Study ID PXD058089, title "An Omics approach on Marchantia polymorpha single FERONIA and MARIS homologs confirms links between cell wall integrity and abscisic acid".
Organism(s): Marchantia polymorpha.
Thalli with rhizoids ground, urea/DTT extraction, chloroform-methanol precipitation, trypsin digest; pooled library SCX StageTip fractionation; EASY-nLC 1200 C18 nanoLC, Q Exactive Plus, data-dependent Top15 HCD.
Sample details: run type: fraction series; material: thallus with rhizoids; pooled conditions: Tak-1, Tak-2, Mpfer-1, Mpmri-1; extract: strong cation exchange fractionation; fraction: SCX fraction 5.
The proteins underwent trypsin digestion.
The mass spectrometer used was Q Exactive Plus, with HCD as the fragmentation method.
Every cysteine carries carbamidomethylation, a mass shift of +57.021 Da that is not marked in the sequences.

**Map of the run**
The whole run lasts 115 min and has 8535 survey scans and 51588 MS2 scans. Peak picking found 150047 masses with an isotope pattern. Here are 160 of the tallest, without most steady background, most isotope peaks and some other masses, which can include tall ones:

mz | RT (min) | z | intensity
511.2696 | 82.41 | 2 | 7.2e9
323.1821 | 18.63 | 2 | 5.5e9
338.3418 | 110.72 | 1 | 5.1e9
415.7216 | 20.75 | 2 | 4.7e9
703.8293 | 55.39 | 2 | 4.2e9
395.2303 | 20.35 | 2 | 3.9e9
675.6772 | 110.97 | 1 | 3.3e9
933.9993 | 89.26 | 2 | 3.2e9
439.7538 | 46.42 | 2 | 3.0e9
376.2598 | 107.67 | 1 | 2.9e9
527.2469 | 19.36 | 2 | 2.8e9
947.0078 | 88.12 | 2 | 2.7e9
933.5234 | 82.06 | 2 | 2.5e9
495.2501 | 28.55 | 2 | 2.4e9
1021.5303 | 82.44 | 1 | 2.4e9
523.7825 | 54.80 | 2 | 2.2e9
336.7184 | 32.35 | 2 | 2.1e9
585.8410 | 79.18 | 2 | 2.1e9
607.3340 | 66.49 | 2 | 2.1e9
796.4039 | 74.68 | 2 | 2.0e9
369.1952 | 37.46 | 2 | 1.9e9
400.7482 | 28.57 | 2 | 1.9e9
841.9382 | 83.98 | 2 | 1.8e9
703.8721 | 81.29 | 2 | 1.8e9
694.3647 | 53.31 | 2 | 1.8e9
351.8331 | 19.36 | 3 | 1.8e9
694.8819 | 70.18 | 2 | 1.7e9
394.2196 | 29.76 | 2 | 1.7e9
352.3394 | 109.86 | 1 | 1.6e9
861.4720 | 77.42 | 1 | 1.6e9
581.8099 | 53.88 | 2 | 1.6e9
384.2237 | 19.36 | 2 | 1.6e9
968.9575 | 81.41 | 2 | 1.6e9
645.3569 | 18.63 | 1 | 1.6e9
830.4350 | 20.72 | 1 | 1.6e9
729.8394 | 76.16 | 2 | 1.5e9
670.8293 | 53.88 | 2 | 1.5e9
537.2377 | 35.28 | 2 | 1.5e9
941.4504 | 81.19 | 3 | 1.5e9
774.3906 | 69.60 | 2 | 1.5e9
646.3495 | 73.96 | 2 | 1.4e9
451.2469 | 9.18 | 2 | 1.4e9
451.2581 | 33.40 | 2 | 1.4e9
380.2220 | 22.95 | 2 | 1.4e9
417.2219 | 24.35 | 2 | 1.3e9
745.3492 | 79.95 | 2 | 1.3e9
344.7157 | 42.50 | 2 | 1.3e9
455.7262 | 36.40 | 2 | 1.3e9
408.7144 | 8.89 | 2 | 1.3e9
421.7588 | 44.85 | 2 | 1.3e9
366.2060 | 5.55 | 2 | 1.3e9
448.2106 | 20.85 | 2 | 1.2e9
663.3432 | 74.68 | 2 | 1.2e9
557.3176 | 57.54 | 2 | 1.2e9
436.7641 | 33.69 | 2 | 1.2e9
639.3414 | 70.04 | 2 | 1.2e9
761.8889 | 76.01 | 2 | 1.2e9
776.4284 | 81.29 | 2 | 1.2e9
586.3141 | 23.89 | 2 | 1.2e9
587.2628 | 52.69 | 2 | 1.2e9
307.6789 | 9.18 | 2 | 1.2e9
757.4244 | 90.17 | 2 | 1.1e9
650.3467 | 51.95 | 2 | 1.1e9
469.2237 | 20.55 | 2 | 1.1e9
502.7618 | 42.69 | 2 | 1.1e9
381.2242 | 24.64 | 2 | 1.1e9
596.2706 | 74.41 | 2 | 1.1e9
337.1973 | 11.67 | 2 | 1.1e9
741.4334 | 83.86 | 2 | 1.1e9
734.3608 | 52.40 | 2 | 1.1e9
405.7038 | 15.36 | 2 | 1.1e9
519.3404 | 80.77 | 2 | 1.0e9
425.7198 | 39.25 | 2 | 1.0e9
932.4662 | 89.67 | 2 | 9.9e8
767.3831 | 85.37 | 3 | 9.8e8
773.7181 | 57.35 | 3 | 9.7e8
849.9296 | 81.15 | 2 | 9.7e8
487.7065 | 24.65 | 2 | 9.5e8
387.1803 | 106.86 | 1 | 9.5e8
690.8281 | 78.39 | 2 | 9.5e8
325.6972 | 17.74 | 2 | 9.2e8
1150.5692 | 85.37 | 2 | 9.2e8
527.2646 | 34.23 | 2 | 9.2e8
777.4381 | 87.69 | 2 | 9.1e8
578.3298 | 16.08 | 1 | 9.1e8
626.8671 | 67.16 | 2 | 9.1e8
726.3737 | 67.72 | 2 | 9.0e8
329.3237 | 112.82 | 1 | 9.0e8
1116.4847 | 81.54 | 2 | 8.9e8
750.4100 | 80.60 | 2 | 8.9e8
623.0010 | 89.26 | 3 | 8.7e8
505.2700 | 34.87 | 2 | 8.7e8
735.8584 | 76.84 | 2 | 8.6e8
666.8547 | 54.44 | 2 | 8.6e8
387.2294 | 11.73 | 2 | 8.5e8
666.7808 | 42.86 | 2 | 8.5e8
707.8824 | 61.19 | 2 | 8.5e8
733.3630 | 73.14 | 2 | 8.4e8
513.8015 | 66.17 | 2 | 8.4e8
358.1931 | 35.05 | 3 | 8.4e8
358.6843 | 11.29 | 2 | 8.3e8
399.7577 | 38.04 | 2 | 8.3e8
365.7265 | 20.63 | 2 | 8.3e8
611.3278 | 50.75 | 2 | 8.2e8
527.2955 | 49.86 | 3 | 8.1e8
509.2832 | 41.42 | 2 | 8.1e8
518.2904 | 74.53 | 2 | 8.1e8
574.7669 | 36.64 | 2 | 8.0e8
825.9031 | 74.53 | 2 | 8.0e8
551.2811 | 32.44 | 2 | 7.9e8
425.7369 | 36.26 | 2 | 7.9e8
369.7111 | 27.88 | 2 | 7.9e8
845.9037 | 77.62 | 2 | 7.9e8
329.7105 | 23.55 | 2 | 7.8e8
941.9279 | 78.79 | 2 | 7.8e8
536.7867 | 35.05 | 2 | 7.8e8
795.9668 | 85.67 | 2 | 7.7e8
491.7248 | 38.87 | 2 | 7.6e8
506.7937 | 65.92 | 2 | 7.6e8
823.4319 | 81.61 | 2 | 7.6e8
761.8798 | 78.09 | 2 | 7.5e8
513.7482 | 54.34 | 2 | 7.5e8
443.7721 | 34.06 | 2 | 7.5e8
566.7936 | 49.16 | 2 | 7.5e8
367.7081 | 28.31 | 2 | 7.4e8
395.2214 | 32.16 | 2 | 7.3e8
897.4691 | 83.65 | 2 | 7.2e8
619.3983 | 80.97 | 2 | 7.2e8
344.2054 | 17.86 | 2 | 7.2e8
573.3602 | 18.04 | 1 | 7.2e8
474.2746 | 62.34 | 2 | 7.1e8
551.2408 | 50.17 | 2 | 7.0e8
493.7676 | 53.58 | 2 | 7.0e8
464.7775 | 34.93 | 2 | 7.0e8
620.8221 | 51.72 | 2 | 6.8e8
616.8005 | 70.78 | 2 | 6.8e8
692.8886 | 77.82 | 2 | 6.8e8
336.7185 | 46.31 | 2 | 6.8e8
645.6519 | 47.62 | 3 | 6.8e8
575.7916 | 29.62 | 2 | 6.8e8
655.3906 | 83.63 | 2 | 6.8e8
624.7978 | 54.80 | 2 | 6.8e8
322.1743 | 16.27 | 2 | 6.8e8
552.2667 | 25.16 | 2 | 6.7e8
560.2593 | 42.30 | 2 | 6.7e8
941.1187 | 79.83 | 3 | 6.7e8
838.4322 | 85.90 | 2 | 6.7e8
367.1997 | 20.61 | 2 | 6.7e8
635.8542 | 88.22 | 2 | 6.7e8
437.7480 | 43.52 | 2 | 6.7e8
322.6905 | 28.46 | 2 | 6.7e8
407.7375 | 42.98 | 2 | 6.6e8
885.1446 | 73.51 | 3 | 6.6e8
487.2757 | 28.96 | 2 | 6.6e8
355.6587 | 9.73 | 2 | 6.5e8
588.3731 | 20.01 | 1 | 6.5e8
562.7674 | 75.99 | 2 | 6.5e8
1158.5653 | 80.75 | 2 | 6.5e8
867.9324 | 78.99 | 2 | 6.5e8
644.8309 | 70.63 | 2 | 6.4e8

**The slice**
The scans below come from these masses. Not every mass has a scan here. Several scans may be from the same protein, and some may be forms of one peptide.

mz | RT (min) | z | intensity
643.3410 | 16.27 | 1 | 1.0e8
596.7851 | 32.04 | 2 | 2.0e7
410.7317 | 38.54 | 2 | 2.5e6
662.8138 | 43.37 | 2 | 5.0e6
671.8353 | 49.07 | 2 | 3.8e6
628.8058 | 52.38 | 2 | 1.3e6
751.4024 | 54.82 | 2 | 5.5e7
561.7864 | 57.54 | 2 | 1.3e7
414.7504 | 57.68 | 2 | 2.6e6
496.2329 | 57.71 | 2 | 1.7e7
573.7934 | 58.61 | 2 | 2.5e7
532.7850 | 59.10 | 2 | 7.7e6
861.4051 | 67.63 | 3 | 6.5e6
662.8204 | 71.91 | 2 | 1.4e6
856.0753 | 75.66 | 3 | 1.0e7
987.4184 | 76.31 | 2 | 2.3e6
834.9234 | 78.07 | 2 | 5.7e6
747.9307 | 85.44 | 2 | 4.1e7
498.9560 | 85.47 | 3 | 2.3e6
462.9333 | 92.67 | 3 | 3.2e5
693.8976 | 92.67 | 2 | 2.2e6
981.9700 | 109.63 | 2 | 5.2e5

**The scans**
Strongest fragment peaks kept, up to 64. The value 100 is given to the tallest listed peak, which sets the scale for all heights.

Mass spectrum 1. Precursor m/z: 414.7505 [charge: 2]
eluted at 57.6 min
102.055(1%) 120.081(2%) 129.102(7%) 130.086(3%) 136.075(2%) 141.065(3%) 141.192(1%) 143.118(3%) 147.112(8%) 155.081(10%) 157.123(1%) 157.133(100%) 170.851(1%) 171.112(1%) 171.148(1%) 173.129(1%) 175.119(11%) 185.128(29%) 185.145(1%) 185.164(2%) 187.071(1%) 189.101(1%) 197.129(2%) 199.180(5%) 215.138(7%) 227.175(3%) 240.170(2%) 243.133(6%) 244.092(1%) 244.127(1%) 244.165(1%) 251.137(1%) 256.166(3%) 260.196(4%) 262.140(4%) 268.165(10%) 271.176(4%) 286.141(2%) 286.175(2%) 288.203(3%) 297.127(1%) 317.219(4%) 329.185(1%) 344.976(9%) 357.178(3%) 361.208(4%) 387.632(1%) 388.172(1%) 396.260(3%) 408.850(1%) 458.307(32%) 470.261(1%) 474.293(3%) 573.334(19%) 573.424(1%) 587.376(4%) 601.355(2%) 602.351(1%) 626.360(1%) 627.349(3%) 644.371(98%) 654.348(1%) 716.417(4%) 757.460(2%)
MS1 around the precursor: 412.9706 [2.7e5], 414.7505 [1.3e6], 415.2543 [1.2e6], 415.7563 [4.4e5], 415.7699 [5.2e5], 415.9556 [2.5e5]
Fragment assignments:
175.119  y1
288.203  y2
458.307  y4
573.334  y5
644.371  y6
757.460  y7
185.128  b2
256.166  b3
271.176  y2-NH3
626.360  y6-H2O
627.349  y6-NH3
157.133  a2
143.118  int GL-CO
171.112  int GL
187.071  int AD
199.180  int LL-CO
227.175  int LL
244.092  int ADG
286.141  int DGL
357.178  int IADG
Possible sequences:
1) AIADGLLR (firm, 99%)
From: SAP domain-containing protein (Mp_7g12330, A0AAF6BYR2)
Another precursor seems to contribute: IELLVDK, charge 2, m/z 415.26; its peaks: y1 147.112, b2 243.133, y2 262.140, y3 361.208, y4 474.293, y5 587.376, y6 716.417

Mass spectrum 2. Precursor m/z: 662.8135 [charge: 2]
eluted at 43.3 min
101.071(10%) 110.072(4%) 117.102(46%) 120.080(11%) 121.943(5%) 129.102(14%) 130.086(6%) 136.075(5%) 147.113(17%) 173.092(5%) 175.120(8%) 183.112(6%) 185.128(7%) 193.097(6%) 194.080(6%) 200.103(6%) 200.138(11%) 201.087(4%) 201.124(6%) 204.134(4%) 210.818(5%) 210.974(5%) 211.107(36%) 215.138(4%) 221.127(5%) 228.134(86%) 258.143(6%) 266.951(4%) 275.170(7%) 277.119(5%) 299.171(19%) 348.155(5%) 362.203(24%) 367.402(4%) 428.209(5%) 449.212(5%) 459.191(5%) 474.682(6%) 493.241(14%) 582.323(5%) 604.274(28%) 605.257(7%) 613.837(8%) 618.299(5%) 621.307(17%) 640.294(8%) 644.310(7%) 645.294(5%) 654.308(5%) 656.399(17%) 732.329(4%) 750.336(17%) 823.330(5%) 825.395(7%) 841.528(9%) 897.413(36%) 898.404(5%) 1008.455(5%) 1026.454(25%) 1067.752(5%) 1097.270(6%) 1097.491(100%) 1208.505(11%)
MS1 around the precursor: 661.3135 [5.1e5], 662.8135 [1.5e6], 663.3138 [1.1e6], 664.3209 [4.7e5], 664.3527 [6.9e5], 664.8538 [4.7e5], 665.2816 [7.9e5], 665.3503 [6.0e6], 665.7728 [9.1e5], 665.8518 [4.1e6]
Fragment assignments:
147.113  y1
275.170  y2
362.203  y3
493.241  y4
621.307  y5
897.413  y7
449.212  y7^2
1026.454  y8
1097.491  y9
228.134  b2
299.171  b3
428.209  b4
129.102  y1-H2O
130.086  y1-NH3
258.143  y2-NH3
604.274  y5-NH3
732.329  y6-H2O
211.107  b2-NH3
200.138  a2
173.092  int AE-CO
200.103  int QA
201.087  int AE
277.119  int EF
348.155  int AEF
101.071  immonium Q
120.080  immonium F
Possible sequences:
1) VQAEFEQMSQK (firm, 99%)
From: Starch synthase, chloroplastic/amyloplastic (Mp_1g23570, A0AAF6ATI1)

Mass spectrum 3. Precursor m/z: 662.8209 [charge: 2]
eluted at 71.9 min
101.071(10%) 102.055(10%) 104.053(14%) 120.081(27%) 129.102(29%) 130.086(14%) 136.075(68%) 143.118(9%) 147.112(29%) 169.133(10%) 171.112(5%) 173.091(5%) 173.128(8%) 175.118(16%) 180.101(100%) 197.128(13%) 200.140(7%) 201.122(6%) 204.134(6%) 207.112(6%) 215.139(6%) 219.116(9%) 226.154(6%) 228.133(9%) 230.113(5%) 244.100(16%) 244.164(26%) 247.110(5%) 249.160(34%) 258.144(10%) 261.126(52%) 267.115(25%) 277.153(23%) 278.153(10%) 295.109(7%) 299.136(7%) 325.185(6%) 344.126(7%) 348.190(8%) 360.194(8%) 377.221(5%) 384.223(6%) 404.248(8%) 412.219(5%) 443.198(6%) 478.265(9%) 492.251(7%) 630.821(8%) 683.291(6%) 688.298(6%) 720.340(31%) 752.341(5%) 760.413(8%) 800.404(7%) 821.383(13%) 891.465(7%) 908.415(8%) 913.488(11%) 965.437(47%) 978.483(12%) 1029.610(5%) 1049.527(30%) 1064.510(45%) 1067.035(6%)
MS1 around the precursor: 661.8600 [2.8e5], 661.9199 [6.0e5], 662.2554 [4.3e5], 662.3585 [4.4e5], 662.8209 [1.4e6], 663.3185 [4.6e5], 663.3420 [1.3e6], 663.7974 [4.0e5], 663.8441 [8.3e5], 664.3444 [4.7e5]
Fragment assignments:
147.112  y1
278.153  y2
377.221  y3
492.251  y4
720.340  y6
821.383  y7
908.415  y8
965.437  y9
1064.510  y10
261.126  b2
360.194  b3
129.102  y1-H2O
130.086  y1-NH3
197.128  b2-CH4SO
630.821  precursor-CH4SO^2
344.126  int PMD
443.198  int PMDV
104.053  immonium M
Possible sequences:
1) LM(+15.99)VGSTPMDVMK (firm, 99%)
From: Uncharacterized protein (AXG93_2018s1510, A0A176WDJ8)
Another precursor seems to contribute: YLASMEGAVLSGK, charge 2, m/z 663.34; its peaks: y2 204.134, b2 277.153, b3 348.190, y4 404.248, y8 760.413, y10 978.483, y11 1049.527

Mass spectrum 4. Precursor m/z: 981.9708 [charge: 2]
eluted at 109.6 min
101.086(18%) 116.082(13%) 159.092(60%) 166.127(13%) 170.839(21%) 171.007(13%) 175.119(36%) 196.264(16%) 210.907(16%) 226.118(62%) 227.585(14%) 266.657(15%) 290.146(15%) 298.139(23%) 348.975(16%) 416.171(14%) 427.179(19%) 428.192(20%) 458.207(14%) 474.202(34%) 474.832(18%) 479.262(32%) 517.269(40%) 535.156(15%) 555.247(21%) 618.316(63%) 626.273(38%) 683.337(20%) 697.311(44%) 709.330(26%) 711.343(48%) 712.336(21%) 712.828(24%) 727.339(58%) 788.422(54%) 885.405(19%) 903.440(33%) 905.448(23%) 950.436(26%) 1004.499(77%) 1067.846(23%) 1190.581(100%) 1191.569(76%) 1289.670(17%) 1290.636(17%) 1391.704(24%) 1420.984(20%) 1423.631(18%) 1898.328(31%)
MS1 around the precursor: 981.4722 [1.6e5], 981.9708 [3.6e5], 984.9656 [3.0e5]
Fragment assignments: none
Possible sequences: unknown

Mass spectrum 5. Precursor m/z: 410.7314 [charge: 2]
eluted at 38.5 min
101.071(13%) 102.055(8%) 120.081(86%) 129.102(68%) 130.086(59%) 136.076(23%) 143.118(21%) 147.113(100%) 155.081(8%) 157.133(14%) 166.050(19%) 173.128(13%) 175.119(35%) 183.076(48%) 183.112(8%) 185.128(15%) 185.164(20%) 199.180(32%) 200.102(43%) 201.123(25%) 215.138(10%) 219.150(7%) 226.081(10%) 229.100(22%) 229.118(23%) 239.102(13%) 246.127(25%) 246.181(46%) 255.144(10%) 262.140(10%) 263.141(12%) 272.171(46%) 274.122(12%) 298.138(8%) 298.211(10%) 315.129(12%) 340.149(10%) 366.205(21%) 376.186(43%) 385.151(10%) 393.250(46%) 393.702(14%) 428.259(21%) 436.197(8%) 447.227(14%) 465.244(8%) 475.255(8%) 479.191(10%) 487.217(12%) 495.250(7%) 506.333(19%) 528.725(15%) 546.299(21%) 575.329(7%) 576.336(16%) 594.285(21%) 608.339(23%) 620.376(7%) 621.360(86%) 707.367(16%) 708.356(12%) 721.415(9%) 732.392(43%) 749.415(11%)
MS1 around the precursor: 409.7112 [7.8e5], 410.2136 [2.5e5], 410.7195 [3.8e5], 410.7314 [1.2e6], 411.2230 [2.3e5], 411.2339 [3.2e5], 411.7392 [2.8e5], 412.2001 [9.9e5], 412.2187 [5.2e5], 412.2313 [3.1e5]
Fragment assignments:
147.113  y1
246.181  y2
393.250  y3
506.333  y4
621.360  y5
749.415  y6
200.102  b2
315.129  b3
129.102  y1-H2O
130.086  y1-NH3
732.392  y6-NH3
366.205  y6-H2O^2
183.076  b2-NH3
201.123  int DI-CO
229.118  int DI
376.186  int DIF
475.255  int DIFV
101.071  immonium Q
120.081  immonium F
Possible sequences:
1) AQDIFVK (firm, 99%)
From: Cytochrome P450 (AXG93_3507s1150, A0A176VFM0)

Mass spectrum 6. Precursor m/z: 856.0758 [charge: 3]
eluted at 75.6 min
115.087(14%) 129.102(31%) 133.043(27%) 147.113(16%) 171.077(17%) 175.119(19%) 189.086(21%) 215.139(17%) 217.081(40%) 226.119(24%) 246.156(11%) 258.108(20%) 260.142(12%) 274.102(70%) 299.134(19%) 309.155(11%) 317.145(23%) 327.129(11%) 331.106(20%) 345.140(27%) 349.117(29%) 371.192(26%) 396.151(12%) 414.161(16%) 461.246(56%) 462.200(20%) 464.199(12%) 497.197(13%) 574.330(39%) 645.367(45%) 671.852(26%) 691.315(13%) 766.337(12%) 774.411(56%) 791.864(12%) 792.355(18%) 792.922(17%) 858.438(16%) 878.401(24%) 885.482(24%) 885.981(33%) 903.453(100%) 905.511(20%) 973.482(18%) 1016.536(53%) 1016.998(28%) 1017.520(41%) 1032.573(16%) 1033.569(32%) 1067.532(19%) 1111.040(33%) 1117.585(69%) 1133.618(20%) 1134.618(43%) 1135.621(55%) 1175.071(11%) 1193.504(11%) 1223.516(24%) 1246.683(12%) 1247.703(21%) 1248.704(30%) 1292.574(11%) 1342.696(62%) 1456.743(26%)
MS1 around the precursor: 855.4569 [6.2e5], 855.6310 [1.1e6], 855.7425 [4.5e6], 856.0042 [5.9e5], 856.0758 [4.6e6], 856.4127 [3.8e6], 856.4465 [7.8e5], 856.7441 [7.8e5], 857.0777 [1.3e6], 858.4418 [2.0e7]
Fragment assignments:
175.119  y1
246.156  y2
461.246  y4
574.330  y5
645.367  y6
774.411  y7
903.453  y8
1016.536  y9
1117.585  y10
1342.696  y12
671.852  y12^2
1456.743  y13
792.922  y14^2
858.438  y15^2
973.482  y17^2
1016.998  y18^2
1067.532  y19^2
1111.040  y20^2
1175.071  y22^2
217.081  b2
274.102  b3
345.140  b4
1223.516  b12
327.129  b4-H2O
414.161  b5-H2O
766.337  b15-H2O^2
189.086  a2
317.145  a4
215.139  int TI
226.119  int PQ
260.142  int MK
Possible sequences:
1) TDGASTSTEMKNPQTIEEAISQAR at M+1 (firm, 99%)
From: SAP domain-containing protein (Mp_7g12330, A0AAF6BYR2)

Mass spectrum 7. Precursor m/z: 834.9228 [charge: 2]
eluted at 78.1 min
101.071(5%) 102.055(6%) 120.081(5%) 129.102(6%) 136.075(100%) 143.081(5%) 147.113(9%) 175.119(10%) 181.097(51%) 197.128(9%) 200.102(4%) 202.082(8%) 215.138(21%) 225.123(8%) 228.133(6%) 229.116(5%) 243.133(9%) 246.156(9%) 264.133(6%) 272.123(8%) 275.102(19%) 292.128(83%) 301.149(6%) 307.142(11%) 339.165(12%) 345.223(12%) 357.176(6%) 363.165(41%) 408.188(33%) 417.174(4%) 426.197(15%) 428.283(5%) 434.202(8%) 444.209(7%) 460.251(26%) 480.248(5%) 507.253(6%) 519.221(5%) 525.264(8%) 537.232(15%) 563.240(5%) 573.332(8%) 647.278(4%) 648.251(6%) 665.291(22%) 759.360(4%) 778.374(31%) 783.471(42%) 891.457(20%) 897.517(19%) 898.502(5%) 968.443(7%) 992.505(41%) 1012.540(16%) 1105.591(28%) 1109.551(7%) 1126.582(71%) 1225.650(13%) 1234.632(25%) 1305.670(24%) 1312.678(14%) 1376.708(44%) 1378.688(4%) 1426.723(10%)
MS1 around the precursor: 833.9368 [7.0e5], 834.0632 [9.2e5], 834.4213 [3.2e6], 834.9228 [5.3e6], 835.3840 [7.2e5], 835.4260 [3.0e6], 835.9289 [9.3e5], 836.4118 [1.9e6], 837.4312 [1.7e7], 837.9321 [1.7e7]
Fragment assignments:
147.113  y1
307.142  y2
408.188  y3
537.232  y4
665.291  y5
778.374  y6
891.457  y7
992.505  y8
1105.591  y9
1234.632  y10
1305.670  y11
1376.708  y12
292.128  b2
363.165  b3
434.202  b4
563.240  b5
129.102  y1-H2O
519.221  y4-H2O
647.278  y5-H2O
275.102  b2-NH3
417.174  b4-NH3
759.360  b7-H2O
264.133  a2
143.081  int AA
197.128  int LT-H2O
200.102  int QA
215.138  int LT
225.123  int EL-H2O
243.133  int EL
272.123  int AAE
101.071  immonium Q
102.055  immonium E
136.075  immonium Y
Possible sequences:
1) YQAAELTLLQETCK at M+1 (firm, 99%)
From: Light-independent protochlorophyllide reductase subunit N (chlN, P26156)

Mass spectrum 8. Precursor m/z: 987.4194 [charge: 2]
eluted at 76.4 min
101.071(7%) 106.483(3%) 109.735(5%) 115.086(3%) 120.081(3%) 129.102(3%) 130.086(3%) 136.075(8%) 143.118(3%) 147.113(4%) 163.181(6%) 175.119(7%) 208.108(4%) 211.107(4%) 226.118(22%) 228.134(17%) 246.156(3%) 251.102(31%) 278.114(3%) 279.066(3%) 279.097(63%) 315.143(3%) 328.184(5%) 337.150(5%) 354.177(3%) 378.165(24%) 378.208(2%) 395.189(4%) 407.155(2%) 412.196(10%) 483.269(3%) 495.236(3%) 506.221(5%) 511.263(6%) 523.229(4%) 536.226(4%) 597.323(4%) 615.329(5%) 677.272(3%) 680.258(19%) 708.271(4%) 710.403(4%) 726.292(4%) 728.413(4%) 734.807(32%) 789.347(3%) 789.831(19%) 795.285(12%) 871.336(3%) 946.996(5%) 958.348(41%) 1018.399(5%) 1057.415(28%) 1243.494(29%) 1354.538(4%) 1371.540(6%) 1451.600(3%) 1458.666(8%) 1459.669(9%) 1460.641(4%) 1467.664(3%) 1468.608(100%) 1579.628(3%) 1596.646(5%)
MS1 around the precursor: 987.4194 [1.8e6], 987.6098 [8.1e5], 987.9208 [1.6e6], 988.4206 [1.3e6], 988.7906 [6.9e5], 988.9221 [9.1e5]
Fragment assignments:
175.119  y1
246.156  y2
680.258  y5
795.285  y6
958.348  y7
1057.415  y8
1243.494  y9
1468.608  y11
734.807  y11^2
279.097  b2
378.165  b3
506.221  b4
1354.538  y10-NH3
677.272  y10-H2O^2
726.292  y11-NH3^2
1579.628  y12-NH3
789.831  y12-H2O^2
251.102  a2
226.118  int QP
228.134  int VQ
315.143  int QW
354.177  int QPQ
412.196  int PQW
511.263  int PQWV
101.071  immonium Q
136.075  immonium Y
Possible sequences:
1) DYVQPQWVYDCCNAR (firm, 99%)
From: Pescadillo homolog (AXG93_138s1080, A0A176VMK7)

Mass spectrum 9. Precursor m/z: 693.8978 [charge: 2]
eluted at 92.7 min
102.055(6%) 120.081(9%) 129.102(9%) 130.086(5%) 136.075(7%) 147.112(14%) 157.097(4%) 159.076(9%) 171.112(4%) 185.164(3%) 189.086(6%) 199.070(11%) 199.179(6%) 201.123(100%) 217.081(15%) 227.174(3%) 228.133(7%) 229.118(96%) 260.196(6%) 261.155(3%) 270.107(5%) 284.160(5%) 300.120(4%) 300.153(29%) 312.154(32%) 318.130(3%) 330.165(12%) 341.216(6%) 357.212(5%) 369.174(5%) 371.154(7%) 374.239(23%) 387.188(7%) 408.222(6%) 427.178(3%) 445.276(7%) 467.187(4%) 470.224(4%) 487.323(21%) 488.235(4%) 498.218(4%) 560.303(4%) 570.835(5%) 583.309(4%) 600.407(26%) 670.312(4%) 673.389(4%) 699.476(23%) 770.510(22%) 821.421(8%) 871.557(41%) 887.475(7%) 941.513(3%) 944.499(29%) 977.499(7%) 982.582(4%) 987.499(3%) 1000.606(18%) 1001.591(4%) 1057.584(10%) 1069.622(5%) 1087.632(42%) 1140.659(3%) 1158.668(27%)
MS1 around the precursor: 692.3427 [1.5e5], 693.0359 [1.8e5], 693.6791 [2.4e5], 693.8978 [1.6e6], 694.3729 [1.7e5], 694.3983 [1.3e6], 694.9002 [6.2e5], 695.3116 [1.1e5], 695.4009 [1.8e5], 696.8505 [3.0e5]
Fragment assignments:
147.112  y1
260.196  y2
374.239  y3
487.323  y4
600.407  y5
699.476  y6
770.510  y7
871.557  y8
1000.606  y9
1087.632  y10
1158.668  y11
229.118  b2
300.153  b3
387.188  b4
129.102  y1-H2O
130.086  y1-NH3
357.212  y3-NH3
982.582  y9-H2O
1069.622  y10-H2O
1140.659  y11-H2O
570.835  y11-H2O^2
369.174  b4-H2O
498.218  b5-H2O
201.123  a2
159.076  int AS
171.112  int AV
189.086  int SE-CO
199.070  int SE-H2O
199.179  int LL-CO
217.081  int SE
227.174  int LL
228.133  int LN
300.120  int SET-H2O
318.130  int SET
341.216  int LLN
102.055  immonium E
Possible sequences:
1) DLASETAVLLNIK (firm, 99%)
From: Protein kinase domain-containing protein (Mp_7g17790, A0AAF6C0V9)

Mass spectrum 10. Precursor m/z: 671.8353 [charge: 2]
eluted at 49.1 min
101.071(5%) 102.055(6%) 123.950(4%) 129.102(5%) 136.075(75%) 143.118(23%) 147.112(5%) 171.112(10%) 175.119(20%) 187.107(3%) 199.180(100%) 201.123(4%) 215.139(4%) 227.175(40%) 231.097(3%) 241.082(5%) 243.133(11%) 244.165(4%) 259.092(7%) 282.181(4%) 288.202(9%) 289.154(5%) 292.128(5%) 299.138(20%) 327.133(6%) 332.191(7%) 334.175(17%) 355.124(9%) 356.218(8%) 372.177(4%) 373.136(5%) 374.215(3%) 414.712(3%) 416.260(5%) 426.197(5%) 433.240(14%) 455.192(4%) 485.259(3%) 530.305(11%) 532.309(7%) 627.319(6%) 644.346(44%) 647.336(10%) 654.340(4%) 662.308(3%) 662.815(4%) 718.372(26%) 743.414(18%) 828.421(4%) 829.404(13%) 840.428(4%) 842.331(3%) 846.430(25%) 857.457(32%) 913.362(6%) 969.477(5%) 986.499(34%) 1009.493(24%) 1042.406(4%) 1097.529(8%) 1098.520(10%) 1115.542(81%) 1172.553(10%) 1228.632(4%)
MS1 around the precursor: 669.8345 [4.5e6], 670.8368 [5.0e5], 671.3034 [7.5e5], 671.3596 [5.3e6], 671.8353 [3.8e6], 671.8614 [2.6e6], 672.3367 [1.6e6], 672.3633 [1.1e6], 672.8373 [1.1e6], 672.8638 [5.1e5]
Fragment assignments:
147.112  y1
332.191  y3
433.240  y4
532.309  y5
647.336  y6
718.372  y7
846.430  y8
1009.493  y9
1172.553  y10
171.112  b2
334.175  b3
129.102  y1-H2O
828.421  y8-H2O
829.404  y8-NH3
414.712  y8-H2O^2
143.118  a2
455.192  int YYQ
101.071  immonium Q
136.075  immonium Y
Possible sequences:
1) GIYYQADVTGQK (firm, 99%)
From: Pescadillo homolog (AXG93_138s1080, A0A176VMK7)
Another precursor seems to contribute: LIEENVNNQLR, charge 2, m/z 671.36; its peaks: y1 175.119, b2 227.175, y2 288.202, b3 356.218, y3 416.260, b4 485.259, y4 530.305, y5 644.346, y6 743.414, y7 857.457, y8 986.499, y9 1115.542, y10 1228.632

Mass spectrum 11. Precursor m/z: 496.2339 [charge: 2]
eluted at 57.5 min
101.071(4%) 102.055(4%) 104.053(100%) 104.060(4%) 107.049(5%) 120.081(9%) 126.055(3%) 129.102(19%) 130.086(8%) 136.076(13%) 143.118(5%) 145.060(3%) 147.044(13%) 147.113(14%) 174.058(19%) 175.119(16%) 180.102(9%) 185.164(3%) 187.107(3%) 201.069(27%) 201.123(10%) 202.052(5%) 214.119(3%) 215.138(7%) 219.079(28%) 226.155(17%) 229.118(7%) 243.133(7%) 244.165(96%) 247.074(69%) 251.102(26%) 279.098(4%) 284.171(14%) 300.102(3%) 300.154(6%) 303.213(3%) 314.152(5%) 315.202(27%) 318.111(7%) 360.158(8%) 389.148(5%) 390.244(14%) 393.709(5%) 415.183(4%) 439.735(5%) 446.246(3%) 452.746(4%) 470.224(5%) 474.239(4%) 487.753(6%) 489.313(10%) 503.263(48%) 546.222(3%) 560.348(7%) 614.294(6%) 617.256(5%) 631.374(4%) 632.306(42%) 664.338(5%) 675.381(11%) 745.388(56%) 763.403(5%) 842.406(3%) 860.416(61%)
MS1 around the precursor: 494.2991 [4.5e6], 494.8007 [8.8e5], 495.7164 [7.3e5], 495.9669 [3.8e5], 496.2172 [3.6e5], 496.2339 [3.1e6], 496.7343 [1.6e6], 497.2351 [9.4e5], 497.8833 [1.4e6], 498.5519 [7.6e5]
Fragment assignments:
147.113  y1
244.165  y2
315.202  y3
446.246  y4
503.263  y5
632.306  y6
745.388  y7
860.416  y8
247.074  b2
360.158  b3
546.222  b5
129.102  y1-H2O
130.086  y1-NH3
226.155  y2-H2O
614.294  y6-H2O
842.406  y8-H2O
219.079  a2
201.123  int DL-CO
215.138  int LE-CO
229.118  int DL
243.133  int LE
300.102  int EGM-H2O
300.154  int LEG
318.111  int EGM
389.148  int EGMA
415.183  int DLEG
102.055  immonium E
104.053  immonium M
Possible sequences:
1) MDLEGMAPK (firm, 99%)
From: Light-independent protochlorophyllide reductase subunit N (chlN, P26156)

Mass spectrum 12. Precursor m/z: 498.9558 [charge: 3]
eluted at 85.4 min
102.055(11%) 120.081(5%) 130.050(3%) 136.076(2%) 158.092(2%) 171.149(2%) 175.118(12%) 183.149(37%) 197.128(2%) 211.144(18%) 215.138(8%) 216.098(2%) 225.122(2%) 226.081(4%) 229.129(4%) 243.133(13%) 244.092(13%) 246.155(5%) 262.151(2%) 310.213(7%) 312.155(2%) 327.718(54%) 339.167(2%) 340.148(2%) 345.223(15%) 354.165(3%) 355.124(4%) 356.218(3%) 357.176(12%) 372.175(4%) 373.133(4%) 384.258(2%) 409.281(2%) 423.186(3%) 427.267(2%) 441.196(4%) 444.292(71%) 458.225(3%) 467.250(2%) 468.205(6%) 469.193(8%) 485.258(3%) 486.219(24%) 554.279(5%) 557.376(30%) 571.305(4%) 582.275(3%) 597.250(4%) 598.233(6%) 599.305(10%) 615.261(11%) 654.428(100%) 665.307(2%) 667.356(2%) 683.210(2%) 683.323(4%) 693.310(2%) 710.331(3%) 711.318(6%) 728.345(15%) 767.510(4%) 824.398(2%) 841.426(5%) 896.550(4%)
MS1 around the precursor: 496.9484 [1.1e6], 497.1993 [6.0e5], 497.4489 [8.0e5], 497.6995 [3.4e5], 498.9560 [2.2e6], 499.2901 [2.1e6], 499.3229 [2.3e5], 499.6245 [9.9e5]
Fragment assignments:
175.118  y1
246.155  y2
345.223  y3
444.292  y4
557.376  y5
654.428  y6
327.718  y6^2
767.510  y7
384.258  y7^2
896.550  y8
243.133  b2
357.176  b3
486.219  b4
599.305  b5
728.345  b6
841.426  b7
158.092  y1-NH3
229.129  y2-NH3
427.267  y4-NH3
225.122  b2-H2O
339.167  b3-H2O
340.148  b3-NH3
468.205  b4-H2O
469.193  b4-NH3
582.275  b5-NH3
710.331  b6-H2O
711.318  b6-NH3
824.398  b7-NH3
215.138  a2
458.225  a4
571.305  a5
183.149  int IP-CO
211.144  int IP
216.098  int EN-CO
226.081  int EN-H2O
244.092  int EN
310.213  int PIV
354.165  int EIE-H2O
355.124  int ENE-H2O
356.218  int IEI
372.175  int EIE
373.133  int ENE
409.281  int PIVV
485.258  int EIEI
102.055  immonium E
Possible sequences:
1) LENEIEIPIVVAR (firm, 99%)
From: Light-independent protochlorophyllide reductase subunit N (chlN, P26156)

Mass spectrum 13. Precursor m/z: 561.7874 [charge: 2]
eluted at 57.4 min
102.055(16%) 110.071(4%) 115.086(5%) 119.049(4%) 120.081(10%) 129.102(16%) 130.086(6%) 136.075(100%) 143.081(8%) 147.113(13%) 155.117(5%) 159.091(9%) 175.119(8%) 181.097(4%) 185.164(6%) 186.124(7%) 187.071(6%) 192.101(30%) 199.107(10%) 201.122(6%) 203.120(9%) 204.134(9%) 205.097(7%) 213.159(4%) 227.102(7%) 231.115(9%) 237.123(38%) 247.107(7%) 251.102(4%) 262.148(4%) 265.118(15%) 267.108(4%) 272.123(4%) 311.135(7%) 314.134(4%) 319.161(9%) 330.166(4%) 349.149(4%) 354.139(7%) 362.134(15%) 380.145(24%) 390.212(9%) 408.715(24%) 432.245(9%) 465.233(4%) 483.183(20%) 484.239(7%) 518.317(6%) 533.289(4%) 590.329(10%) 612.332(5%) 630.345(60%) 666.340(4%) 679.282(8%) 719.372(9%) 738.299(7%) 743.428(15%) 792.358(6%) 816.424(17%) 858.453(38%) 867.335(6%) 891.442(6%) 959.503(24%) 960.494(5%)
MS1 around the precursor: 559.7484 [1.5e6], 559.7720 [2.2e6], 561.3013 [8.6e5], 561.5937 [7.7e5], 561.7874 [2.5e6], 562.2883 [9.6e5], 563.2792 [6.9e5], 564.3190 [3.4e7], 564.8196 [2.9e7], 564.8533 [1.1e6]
Fragment assignments:
147.113  y1
319.161  y3
432.245  y4
533.289  y5
630.345  y6
743.428  y7
858.453  y8
959.503  y9
265.118  b2
380.145  b3
129.102  y1-H2O
130.086  y1-NH3
612.332  y6-H2O
247.107  b2-H2O
362.134  b3-H2O
237.123  a2
181.097  int PT-H2O
199.107  int PT
330.166  int TDL
484.239  int PTLGD
136.075  immonium Y
Possible sequences:
1) YTDLPTLGDK (firm, 99%)
From: a variant or close relative of Light-independent protochlorophyllide reductase subunit N (chlN, P26156)
Another precursor seems to contribute: DTHEPTGEPESLWGK, charge 3, m/z 561.59; its peaks: y2 204.134, b3 354.139, y3 390.212, b4 483.183, y5 590.329, y6 719.372, b7 738.299, y7 816.424

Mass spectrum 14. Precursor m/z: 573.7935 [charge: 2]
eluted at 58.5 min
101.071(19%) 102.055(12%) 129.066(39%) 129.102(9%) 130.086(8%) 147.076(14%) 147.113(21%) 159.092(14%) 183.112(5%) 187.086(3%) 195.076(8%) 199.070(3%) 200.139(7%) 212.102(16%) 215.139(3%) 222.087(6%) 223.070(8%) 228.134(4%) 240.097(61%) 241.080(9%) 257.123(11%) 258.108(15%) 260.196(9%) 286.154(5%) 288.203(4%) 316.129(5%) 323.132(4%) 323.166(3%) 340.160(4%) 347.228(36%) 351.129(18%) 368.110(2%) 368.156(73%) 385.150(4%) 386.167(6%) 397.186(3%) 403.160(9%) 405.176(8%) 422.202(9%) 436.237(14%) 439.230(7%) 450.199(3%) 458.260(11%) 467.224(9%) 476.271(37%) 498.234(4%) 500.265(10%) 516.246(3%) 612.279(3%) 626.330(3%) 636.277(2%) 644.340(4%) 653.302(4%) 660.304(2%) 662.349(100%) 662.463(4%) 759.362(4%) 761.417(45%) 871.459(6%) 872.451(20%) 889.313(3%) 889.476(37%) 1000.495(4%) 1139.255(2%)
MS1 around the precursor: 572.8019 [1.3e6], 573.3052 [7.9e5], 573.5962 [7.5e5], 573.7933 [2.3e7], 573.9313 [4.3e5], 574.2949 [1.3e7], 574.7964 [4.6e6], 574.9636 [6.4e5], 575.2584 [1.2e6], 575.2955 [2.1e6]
Fragment assignments:
147.113  y1
260.196  y2
347.228  y3
476.271  y4
662.349  y5
761.417  y6
889.476  y7
258.108  b2
386.167  b3
129.102  y1-H2O
130.086  y1-NH3
458.260  y4-H2O
644.340  y5-H2O
323.166  y5-NH3^2
871.459  y7-H2O
872.451  y7-NH3
436.237  y7-H2O^2
500.265  y8-H2O^2
240.097  b2-H2O
241.080  b2-NH3
368.156  b3-H2O
467.224  b4-H2O
653.302  b5-H2O
102.055  a1
200.139  int QV-CO
228.134  int QV
257.123  int QQ
286.154  int VW
316.129  int WE
385.150  int WES-H2O
403.160  int WES
516.246  int WESL
101.071  immonium Q
159.092  immonium W
Possible sequences:
1) EQQVWESLK (firm, 99%)
From: Light-independent protochlorophyllide reductase subunit N (chlN, P26156)

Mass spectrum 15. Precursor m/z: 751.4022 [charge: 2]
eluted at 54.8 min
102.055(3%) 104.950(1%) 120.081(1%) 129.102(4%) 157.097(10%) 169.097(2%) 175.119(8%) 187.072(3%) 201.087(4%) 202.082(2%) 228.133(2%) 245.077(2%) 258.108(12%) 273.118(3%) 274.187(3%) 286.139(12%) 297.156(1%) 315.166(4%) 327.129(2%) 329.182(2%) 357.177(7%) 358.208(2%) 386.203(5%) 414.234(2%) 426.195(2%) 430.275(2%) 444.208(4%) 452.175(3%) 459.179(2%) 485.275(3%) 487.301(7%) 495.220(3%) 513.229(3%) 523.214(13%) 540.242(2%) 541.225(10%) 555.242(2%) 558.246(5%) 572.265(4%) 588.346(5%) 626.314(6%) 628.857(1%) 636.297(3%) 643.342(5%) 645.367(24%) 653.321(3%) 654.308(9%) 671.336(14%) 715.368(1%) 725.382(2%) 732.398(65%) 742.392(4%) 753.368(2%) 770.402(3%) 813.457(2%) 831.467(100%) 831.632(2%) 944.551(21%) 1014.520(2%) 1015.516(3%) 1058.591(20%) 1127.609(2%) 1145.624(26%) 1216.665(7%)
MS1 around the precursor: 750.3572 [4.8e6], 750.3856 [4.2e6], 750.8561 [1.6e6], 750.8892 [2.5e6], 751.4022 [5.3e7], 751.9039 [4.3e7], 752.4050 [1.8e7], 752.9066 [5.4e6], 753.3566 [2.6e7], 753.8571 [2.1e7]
Fragment assignments:
175.119  y1
274.187  y2
430.275  y4
487.301  y5
588.346  y6
645.367  y7
732.398  y8
831.467  y9
944.551  y10
1058.591  y11
1145.624  y12
1216.665  y13
157.097  b2
286.139  b3
357.177  b4
444.208  b5
558.246  b6
671.336  b7
770.402  b8
715.368  y8-NH3
813.457  y9-H2O
1127.609  y12-H2O
426.195  b5-H2O
540.242  b6-H2O
541.225  b6-NH3
653.321  b7-H2O
654.308  b7-NH3
129.102  a2
329.182  a4
643.342  a7
742.392  precursor-H2O^2
187.072  int GE
201.087  int EA
202.082  int SN
228.133  int NI
258.108  int GEA
273.118  int ASN
297.156  int SNI-H2O
315.166  int SNI
386.203  int ASNI
414.234  int SNIV
102.055  immonium E
Possible sequences:
1) VGEASNIVSGTGGVVR (firm, 99%)
From: SAP domain-containing protein (Mp_7g12330, A0AAF6BYR2)

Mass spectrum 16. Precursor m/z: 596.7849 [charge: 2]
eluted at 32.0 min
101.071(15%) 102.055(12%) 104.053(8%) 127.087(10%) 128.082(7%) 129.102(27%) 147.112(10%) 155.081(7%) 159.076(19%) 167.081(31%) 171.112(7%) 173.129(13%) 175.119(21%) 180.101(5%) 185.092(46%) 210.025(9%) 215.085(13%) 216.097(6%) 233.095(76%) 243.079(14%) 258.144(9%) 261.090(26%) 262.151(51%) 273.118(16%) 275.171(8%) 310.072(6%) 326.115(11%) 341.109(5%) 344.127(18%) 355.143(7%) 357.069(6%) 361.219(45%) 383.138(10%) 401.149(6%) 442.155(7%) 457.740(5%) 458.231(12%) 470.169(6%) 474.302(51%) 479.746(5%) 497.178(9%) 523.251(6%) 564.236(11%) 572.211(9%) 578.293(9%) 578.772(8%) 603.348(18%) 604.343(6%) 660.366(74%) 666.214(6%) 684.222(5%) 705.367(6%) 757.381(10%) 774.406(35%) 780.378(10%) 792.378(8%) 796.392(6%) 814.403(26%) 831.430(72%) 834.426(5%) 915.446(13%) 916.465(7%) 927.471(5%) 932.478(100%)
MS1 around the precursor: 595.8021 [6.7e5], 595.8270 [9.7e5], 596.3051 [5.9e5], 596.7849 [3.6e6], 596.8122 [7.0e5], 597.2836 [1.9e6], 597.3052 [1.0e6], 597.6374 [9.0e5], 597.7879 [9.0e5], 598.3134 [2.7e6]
Fragment assignments:
175.119  y1
262.151  y2
361.219  y3
474.302  y4
603.348  y5
660.366  y6
774.406  y7
831.430  y8
932.478  y9
261.090  b2
757.381  y7-NH3
814.403  y8-NH3
915.446  y9-NH3
457.740  y9-H2O^2
458.231  y9-NH3^2
243.079  b2-H2O
344.127  b3-H2O
401.149  b4-H2O
572.211  b6-H2O
102.055  a1
233.095  a2
159.076  int TG
273.118  int TGN
104.053  immonium M
Possible sequences:
1) EMTGNGEIVSR (firm, 99%)
From: SAP domain-containing protein (Mp_7g12330, A0AAF6BYR2)

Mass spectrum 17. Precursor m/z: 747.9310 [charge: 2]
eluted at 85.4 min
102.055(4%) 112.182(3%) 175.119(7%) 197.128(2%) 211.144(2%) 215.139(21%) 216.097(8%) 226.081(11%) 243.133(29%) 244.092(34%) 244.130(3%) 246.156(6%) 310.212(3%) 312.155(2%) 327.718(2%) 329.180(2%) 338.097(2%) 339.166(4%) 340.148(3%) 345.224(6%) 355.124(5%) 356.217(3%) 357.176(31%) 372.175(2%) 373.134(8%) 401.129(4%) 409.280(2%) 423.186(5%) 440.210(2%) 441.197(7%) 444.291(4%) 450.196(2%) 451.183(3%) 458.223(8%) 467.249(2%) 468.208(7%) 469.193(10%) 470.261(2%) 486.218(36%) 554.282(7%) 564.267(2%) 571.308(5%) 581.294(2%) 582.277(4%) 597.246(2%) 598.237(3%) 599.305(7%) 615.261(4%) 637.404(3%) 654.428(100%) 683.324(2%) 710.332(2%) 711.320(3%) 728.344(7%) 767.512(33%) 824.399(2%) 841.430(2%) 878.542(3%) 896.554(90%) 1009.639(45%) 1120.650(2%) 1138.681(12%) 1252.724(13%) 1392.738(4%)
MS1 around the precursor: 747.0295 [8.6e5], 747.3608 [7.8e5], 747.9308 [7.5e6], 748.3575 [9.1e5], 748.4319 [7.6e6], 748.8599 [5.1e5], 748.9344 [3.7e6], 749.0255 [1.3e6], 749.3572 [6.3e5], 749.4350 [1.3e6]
The same neutral mass as scan 12, in a different charge state and at about the same time. Recurring here: scan 12's y1, y2, y3, y4, y6, y6^2, y7 and y8.
Fragment assignments:
175.119  y1
246.156  y2
345.224  y3
444.291  y4
654.428  y6
327.718  y6^2
767.512  y7
896.554  y8
1009.639  y9
1138.681  y10
1252.724  y11
243.133  b2
357.176  b3
486.218  b4
599.305  b5
728.344  b6
841.430  b7
637.404  y6-NH3
878.542  y8-H2O
339.166  b3-H2O
340.148  b3-NH3
468.208  b4-H2O
469.193  b4-NH3
581.294  b5-H2O
582.277  b5-NH3
710.332  b6-H2O
711.320  b6-NH3
824.399  b7-NH3
215.139  a2
329.180  a3
458.223  a4
571.308  a5
211.144  int IP
216.097  int EN-CO
226.081  int EN-H2O
244.092  int EN
310.212  int PIV
355.124  int ENE-H2O
356.217  int IEI
372.175  int EIE
373.134  int ENE
409.280  int PIVV
102.055  immonium E
Possible sequences:
1) LENEIEIPIVVAR (firm, 99%)
From: Light-independent protochlorophyllide reductase subunit N (chlN, P26156)

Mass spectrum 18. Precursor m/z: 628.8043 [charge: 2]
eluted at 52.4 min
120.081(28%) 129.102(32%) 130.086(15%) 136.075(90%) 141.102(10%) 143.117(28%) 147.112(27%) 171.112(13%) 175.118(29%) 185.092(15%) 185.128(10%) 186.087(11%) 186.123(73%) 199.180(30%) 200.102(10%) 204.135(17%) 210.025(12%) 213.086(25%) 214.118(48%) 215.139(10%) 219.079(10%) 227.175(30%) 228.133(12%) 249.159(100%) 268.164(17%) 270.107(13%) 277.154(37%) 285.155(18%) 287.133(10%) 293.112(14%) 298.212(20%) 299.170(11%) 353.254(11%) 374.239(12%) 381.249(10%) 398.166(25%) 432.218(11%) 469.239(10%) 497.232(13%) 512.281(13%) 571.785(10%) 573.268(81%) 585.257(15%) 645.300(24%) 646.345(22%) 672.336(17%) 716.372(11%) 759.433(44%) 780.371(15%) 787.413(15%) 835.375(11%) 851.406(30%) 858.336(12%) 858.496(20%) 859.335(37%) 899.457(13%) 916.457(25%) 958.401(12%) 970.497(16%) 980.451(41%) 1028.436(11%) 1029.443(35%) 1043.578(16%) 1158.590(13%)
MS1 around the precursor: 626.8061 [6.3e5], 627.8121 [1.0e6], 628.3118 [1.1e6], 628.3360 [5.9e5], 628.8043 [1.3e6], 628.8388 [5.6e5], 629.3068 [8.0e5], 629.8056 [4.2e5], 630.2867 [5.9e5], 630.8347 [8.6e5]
Fragment assignments:
147.112  y1
204.135  y2
374.239  y4
780.371  y7
851.406  y8
980.451  y9
277.154  b2
129.102  y1-H2O
130.086  y1-NH3
186.123  y2-H2O
716.372  y7-CH4SO
787.413  y8-CH4SO
916.457  y9-CH4SO
249.159  a2
228.133  int GLG
136.075  immonium Y
Possible sequences:
1) LYEAM(+15.99)QMGLGK (tentative, 55%)
2) LYEAMQM(+15.99)GLGK (tentative, 45%)
From: Pescadillo homolog (AXG93_138s1080, A0A176VMK7)

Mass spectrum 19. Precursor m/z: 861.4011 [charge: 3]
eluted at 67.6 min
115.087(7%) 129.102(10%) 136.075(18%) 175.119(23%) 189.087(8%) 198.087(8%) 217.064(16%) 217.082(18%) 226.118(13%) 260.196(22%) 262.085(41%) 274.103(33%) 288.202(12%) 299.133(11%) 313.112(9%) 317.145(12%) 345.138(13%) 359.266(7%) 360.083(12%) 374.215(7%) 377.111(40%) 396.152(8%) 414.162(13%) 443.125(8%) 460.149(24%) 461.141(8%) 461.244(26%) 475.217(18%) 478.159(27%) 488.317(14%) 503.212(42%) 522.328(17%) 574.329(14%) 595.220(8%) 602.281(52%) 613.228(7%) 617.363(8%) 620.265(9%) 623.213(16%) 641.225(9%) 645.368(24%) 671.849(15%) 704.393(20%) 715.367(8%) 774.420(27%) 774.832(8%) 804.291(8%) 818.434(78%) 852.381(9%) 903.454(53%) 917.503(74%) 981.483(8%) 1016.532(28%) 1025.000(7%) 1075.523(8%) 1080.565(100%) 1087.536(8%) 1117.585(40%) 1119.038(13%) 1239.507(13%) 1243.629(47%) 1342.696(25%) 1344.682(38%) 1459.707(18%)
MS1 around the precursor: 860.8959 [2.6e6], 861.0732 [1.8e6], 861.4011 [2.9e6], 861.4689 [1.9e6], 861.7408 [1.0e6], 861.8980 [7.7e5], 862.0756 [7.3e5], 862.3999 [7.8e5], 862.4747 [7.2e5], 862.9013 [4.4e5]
Fragment assignments:
175.119  y1
374.215  y3
461.244  y4
574.329  y5
645.368  y6
774.420  y7
903.454  y8
1016.532  y9
1117.585  y10
1342.696  y12
671.849  y12^2
981.483  y17^2
1025.000  y18^2
1075.523  y19^2
1119.038  y20^2
217.082  b2
274.103  b3
345.138  b4
1239.507  b12
414.162  b5-H2O
774.832  b15-NH3^2
189.087  a2
317.145  a4
Possible sequences:
1) TDGASTSTEM(+15.99)KNPQTIEEAISQAR at M+1 (good, 90%)
From: SAP domain-containing protein (Mp_7g12330, A0AAF6BYR2)

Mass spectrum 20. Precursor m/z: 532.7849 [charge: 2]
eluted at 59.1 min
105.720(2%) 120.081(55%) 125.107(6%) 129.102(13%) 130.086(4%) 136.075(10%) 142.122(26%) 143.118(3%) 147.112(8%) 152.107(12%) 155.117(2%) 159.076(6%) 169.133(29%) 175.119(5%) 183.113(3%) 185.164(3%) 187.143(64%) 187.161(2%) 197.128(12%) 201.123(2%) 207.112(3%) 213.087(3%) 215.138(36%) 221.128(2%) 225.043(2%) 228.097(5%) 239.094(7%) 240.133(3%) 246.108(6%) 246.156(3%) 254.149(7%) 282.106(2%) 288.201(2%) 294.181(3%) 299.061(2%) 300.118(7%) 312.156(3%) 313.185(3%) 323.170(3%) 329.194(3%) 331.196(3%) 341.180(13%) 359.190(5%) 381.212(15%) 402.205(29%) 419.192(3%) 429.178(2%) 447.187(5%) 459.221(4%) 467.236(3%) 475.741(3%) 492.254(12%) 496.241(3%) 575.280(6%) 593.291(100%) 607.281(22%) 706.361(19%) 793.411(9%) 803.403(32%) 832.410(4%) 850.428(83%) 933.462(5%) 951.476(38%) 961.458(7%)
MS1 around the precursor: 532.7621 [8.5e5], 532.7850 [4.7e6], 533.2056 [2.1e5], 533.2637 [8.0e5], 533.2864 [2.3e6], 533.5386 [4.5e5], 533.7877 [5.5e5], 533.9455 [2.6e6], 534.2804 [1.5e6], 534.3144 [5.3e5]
Fragment assignments:
147.112  y1
294.181  y2
381.212  y3
496.241  y4
593.291  y5
793.411  y7
850.428  y8
951.476  y9
215.138  b2
359.190  b4
129.102  y1-H2O
130.086  y1-NH3
575.280  y5-H2O
832.410  y8-H2O
933.462  y9-H2O
467.236  y9-H2O^2
197.128  b2-H2O
254.149  b3-H2O
341.180  b4-H2O
187.143  a2
331.196  a4
159.076  int TG
183.113  int SI-H2O
201.123  int SI
213.087  int PD
228.097  int TGS-H2O
246.108  int TGS
282.106  int PDS-H2O
300.118  int PDS
447.187  int PDSF
120.081  immonium F
Possible sequences:
1) LTGSIPDSFK (firm, 99%)
From: Protein kinase domain-containing protein (Mp_7g17790, A0AAF6C0V9)

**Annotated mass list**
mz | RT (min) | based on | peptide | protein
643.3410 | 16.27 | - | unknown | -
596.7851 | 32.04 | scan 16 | EMTGNGEIVSR | SAP domain-containing protein (A0AAF6BYR2)
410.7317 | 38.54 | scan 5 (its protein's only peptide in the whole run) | AQDIFVK | Cytochrome P450 (A0A176VFM0) (rests on one peptide)
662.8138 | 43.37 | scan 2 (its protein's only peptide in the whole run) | VQAEFEQMSQK | Starch synthase, chloroplastic/amyloplastic (A0AAF6ATI1) (rests on one peptide)
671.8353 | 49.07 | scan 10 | GIYYQADVTGQK | Pescadillo homolog (A0A176VMK7)
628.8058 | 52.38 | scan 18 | LYEAM(+15.99)QMGLGK (site uncertain) | Pescadillo homolog (A0A176VMK7)
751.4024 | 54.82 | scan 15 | VGEASNIVSGTGGVVR | SAP domain-containing protein (A0AAF6BYR2)
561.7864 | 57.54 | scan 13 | YTDLPTLGDK | a variant or close relative of chlN
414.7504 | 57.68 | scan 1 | AIADGLLR | SAP domain-containing protein (A0AAF6BYR2)
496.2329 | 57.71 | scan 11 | MDLEGMAPK | chlN
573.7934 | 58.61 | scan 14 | EQQVWESLK | chlN
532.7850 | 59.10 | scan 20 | LTGSIPDSFK | Protein kinase domain-containing protein (A0AAF6C0V9)
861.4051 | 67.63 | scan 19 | TDGASTSTEM(+15.99)KNPQTIEEAISQAR at M+1 | SAP domain-containing protein (A0AAF6BYR2)
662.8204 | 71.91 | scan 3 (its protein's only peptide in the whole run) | LM(+15.99)VGSTPMDVMK | Uncharacterized protein (A0A176WDJ8) (rests on one peptide)
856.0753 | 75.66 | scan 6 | TDGASTSTEMKNPQTIEEAISQAR at M+1 | SAP domain-containing protein (A0AAF6BYR2)
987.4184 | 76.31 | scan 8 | DYVQPQWVYDCCNAR | Pescadillo homolog (A0A176VMK7)
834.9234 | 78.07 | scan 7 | YQAAELTLLQETCK at M+1 | chlN
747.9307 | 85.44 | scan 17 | LENEIEIPIVVAR | chlN
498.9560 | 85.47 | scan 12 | LENEIEIPIVVAR | chlN
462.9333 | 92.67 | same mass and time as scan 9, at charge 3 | DLASETAVLLNIK | Protein kinase domain-containing protein (A0AAF6C0V9)
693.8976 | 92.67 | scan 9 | DLASETAVLLNIK | Protein kinase domain-containing protein (A0AAF6C0V9)
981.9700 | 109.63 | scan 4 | unknown | -

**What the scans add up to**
- Scans 1, 6, 15, 16 and 19: 4 peptides of SAP domain-containing protein (Mp_7g12330, A0AAF6BYR2). These scans cover residues 78-101, 107-114, 159-169 and 260-275 of its 389 residues.
- Scans 7, 11, 12, 13, 14 and 17: 5 peptides of Light-independent protochlorophyllide reductase subunit N (chlN, P26156) or of its close relatives.
- Scans 8, 10 and 18: 3 peptides of Pescadillo homolog (AXG93_138s1080, A0A176VMK7). These scans cover residues 199-210, 365-379 and 533-543 of its 569 residues.
- Scans 9 and 20: 2 peptides of Protein kinase domain-containing protein (Mp_7g17790, A0AAF6C0V9). These scans cover residues 31-43 and 255-264 of its 837 residues.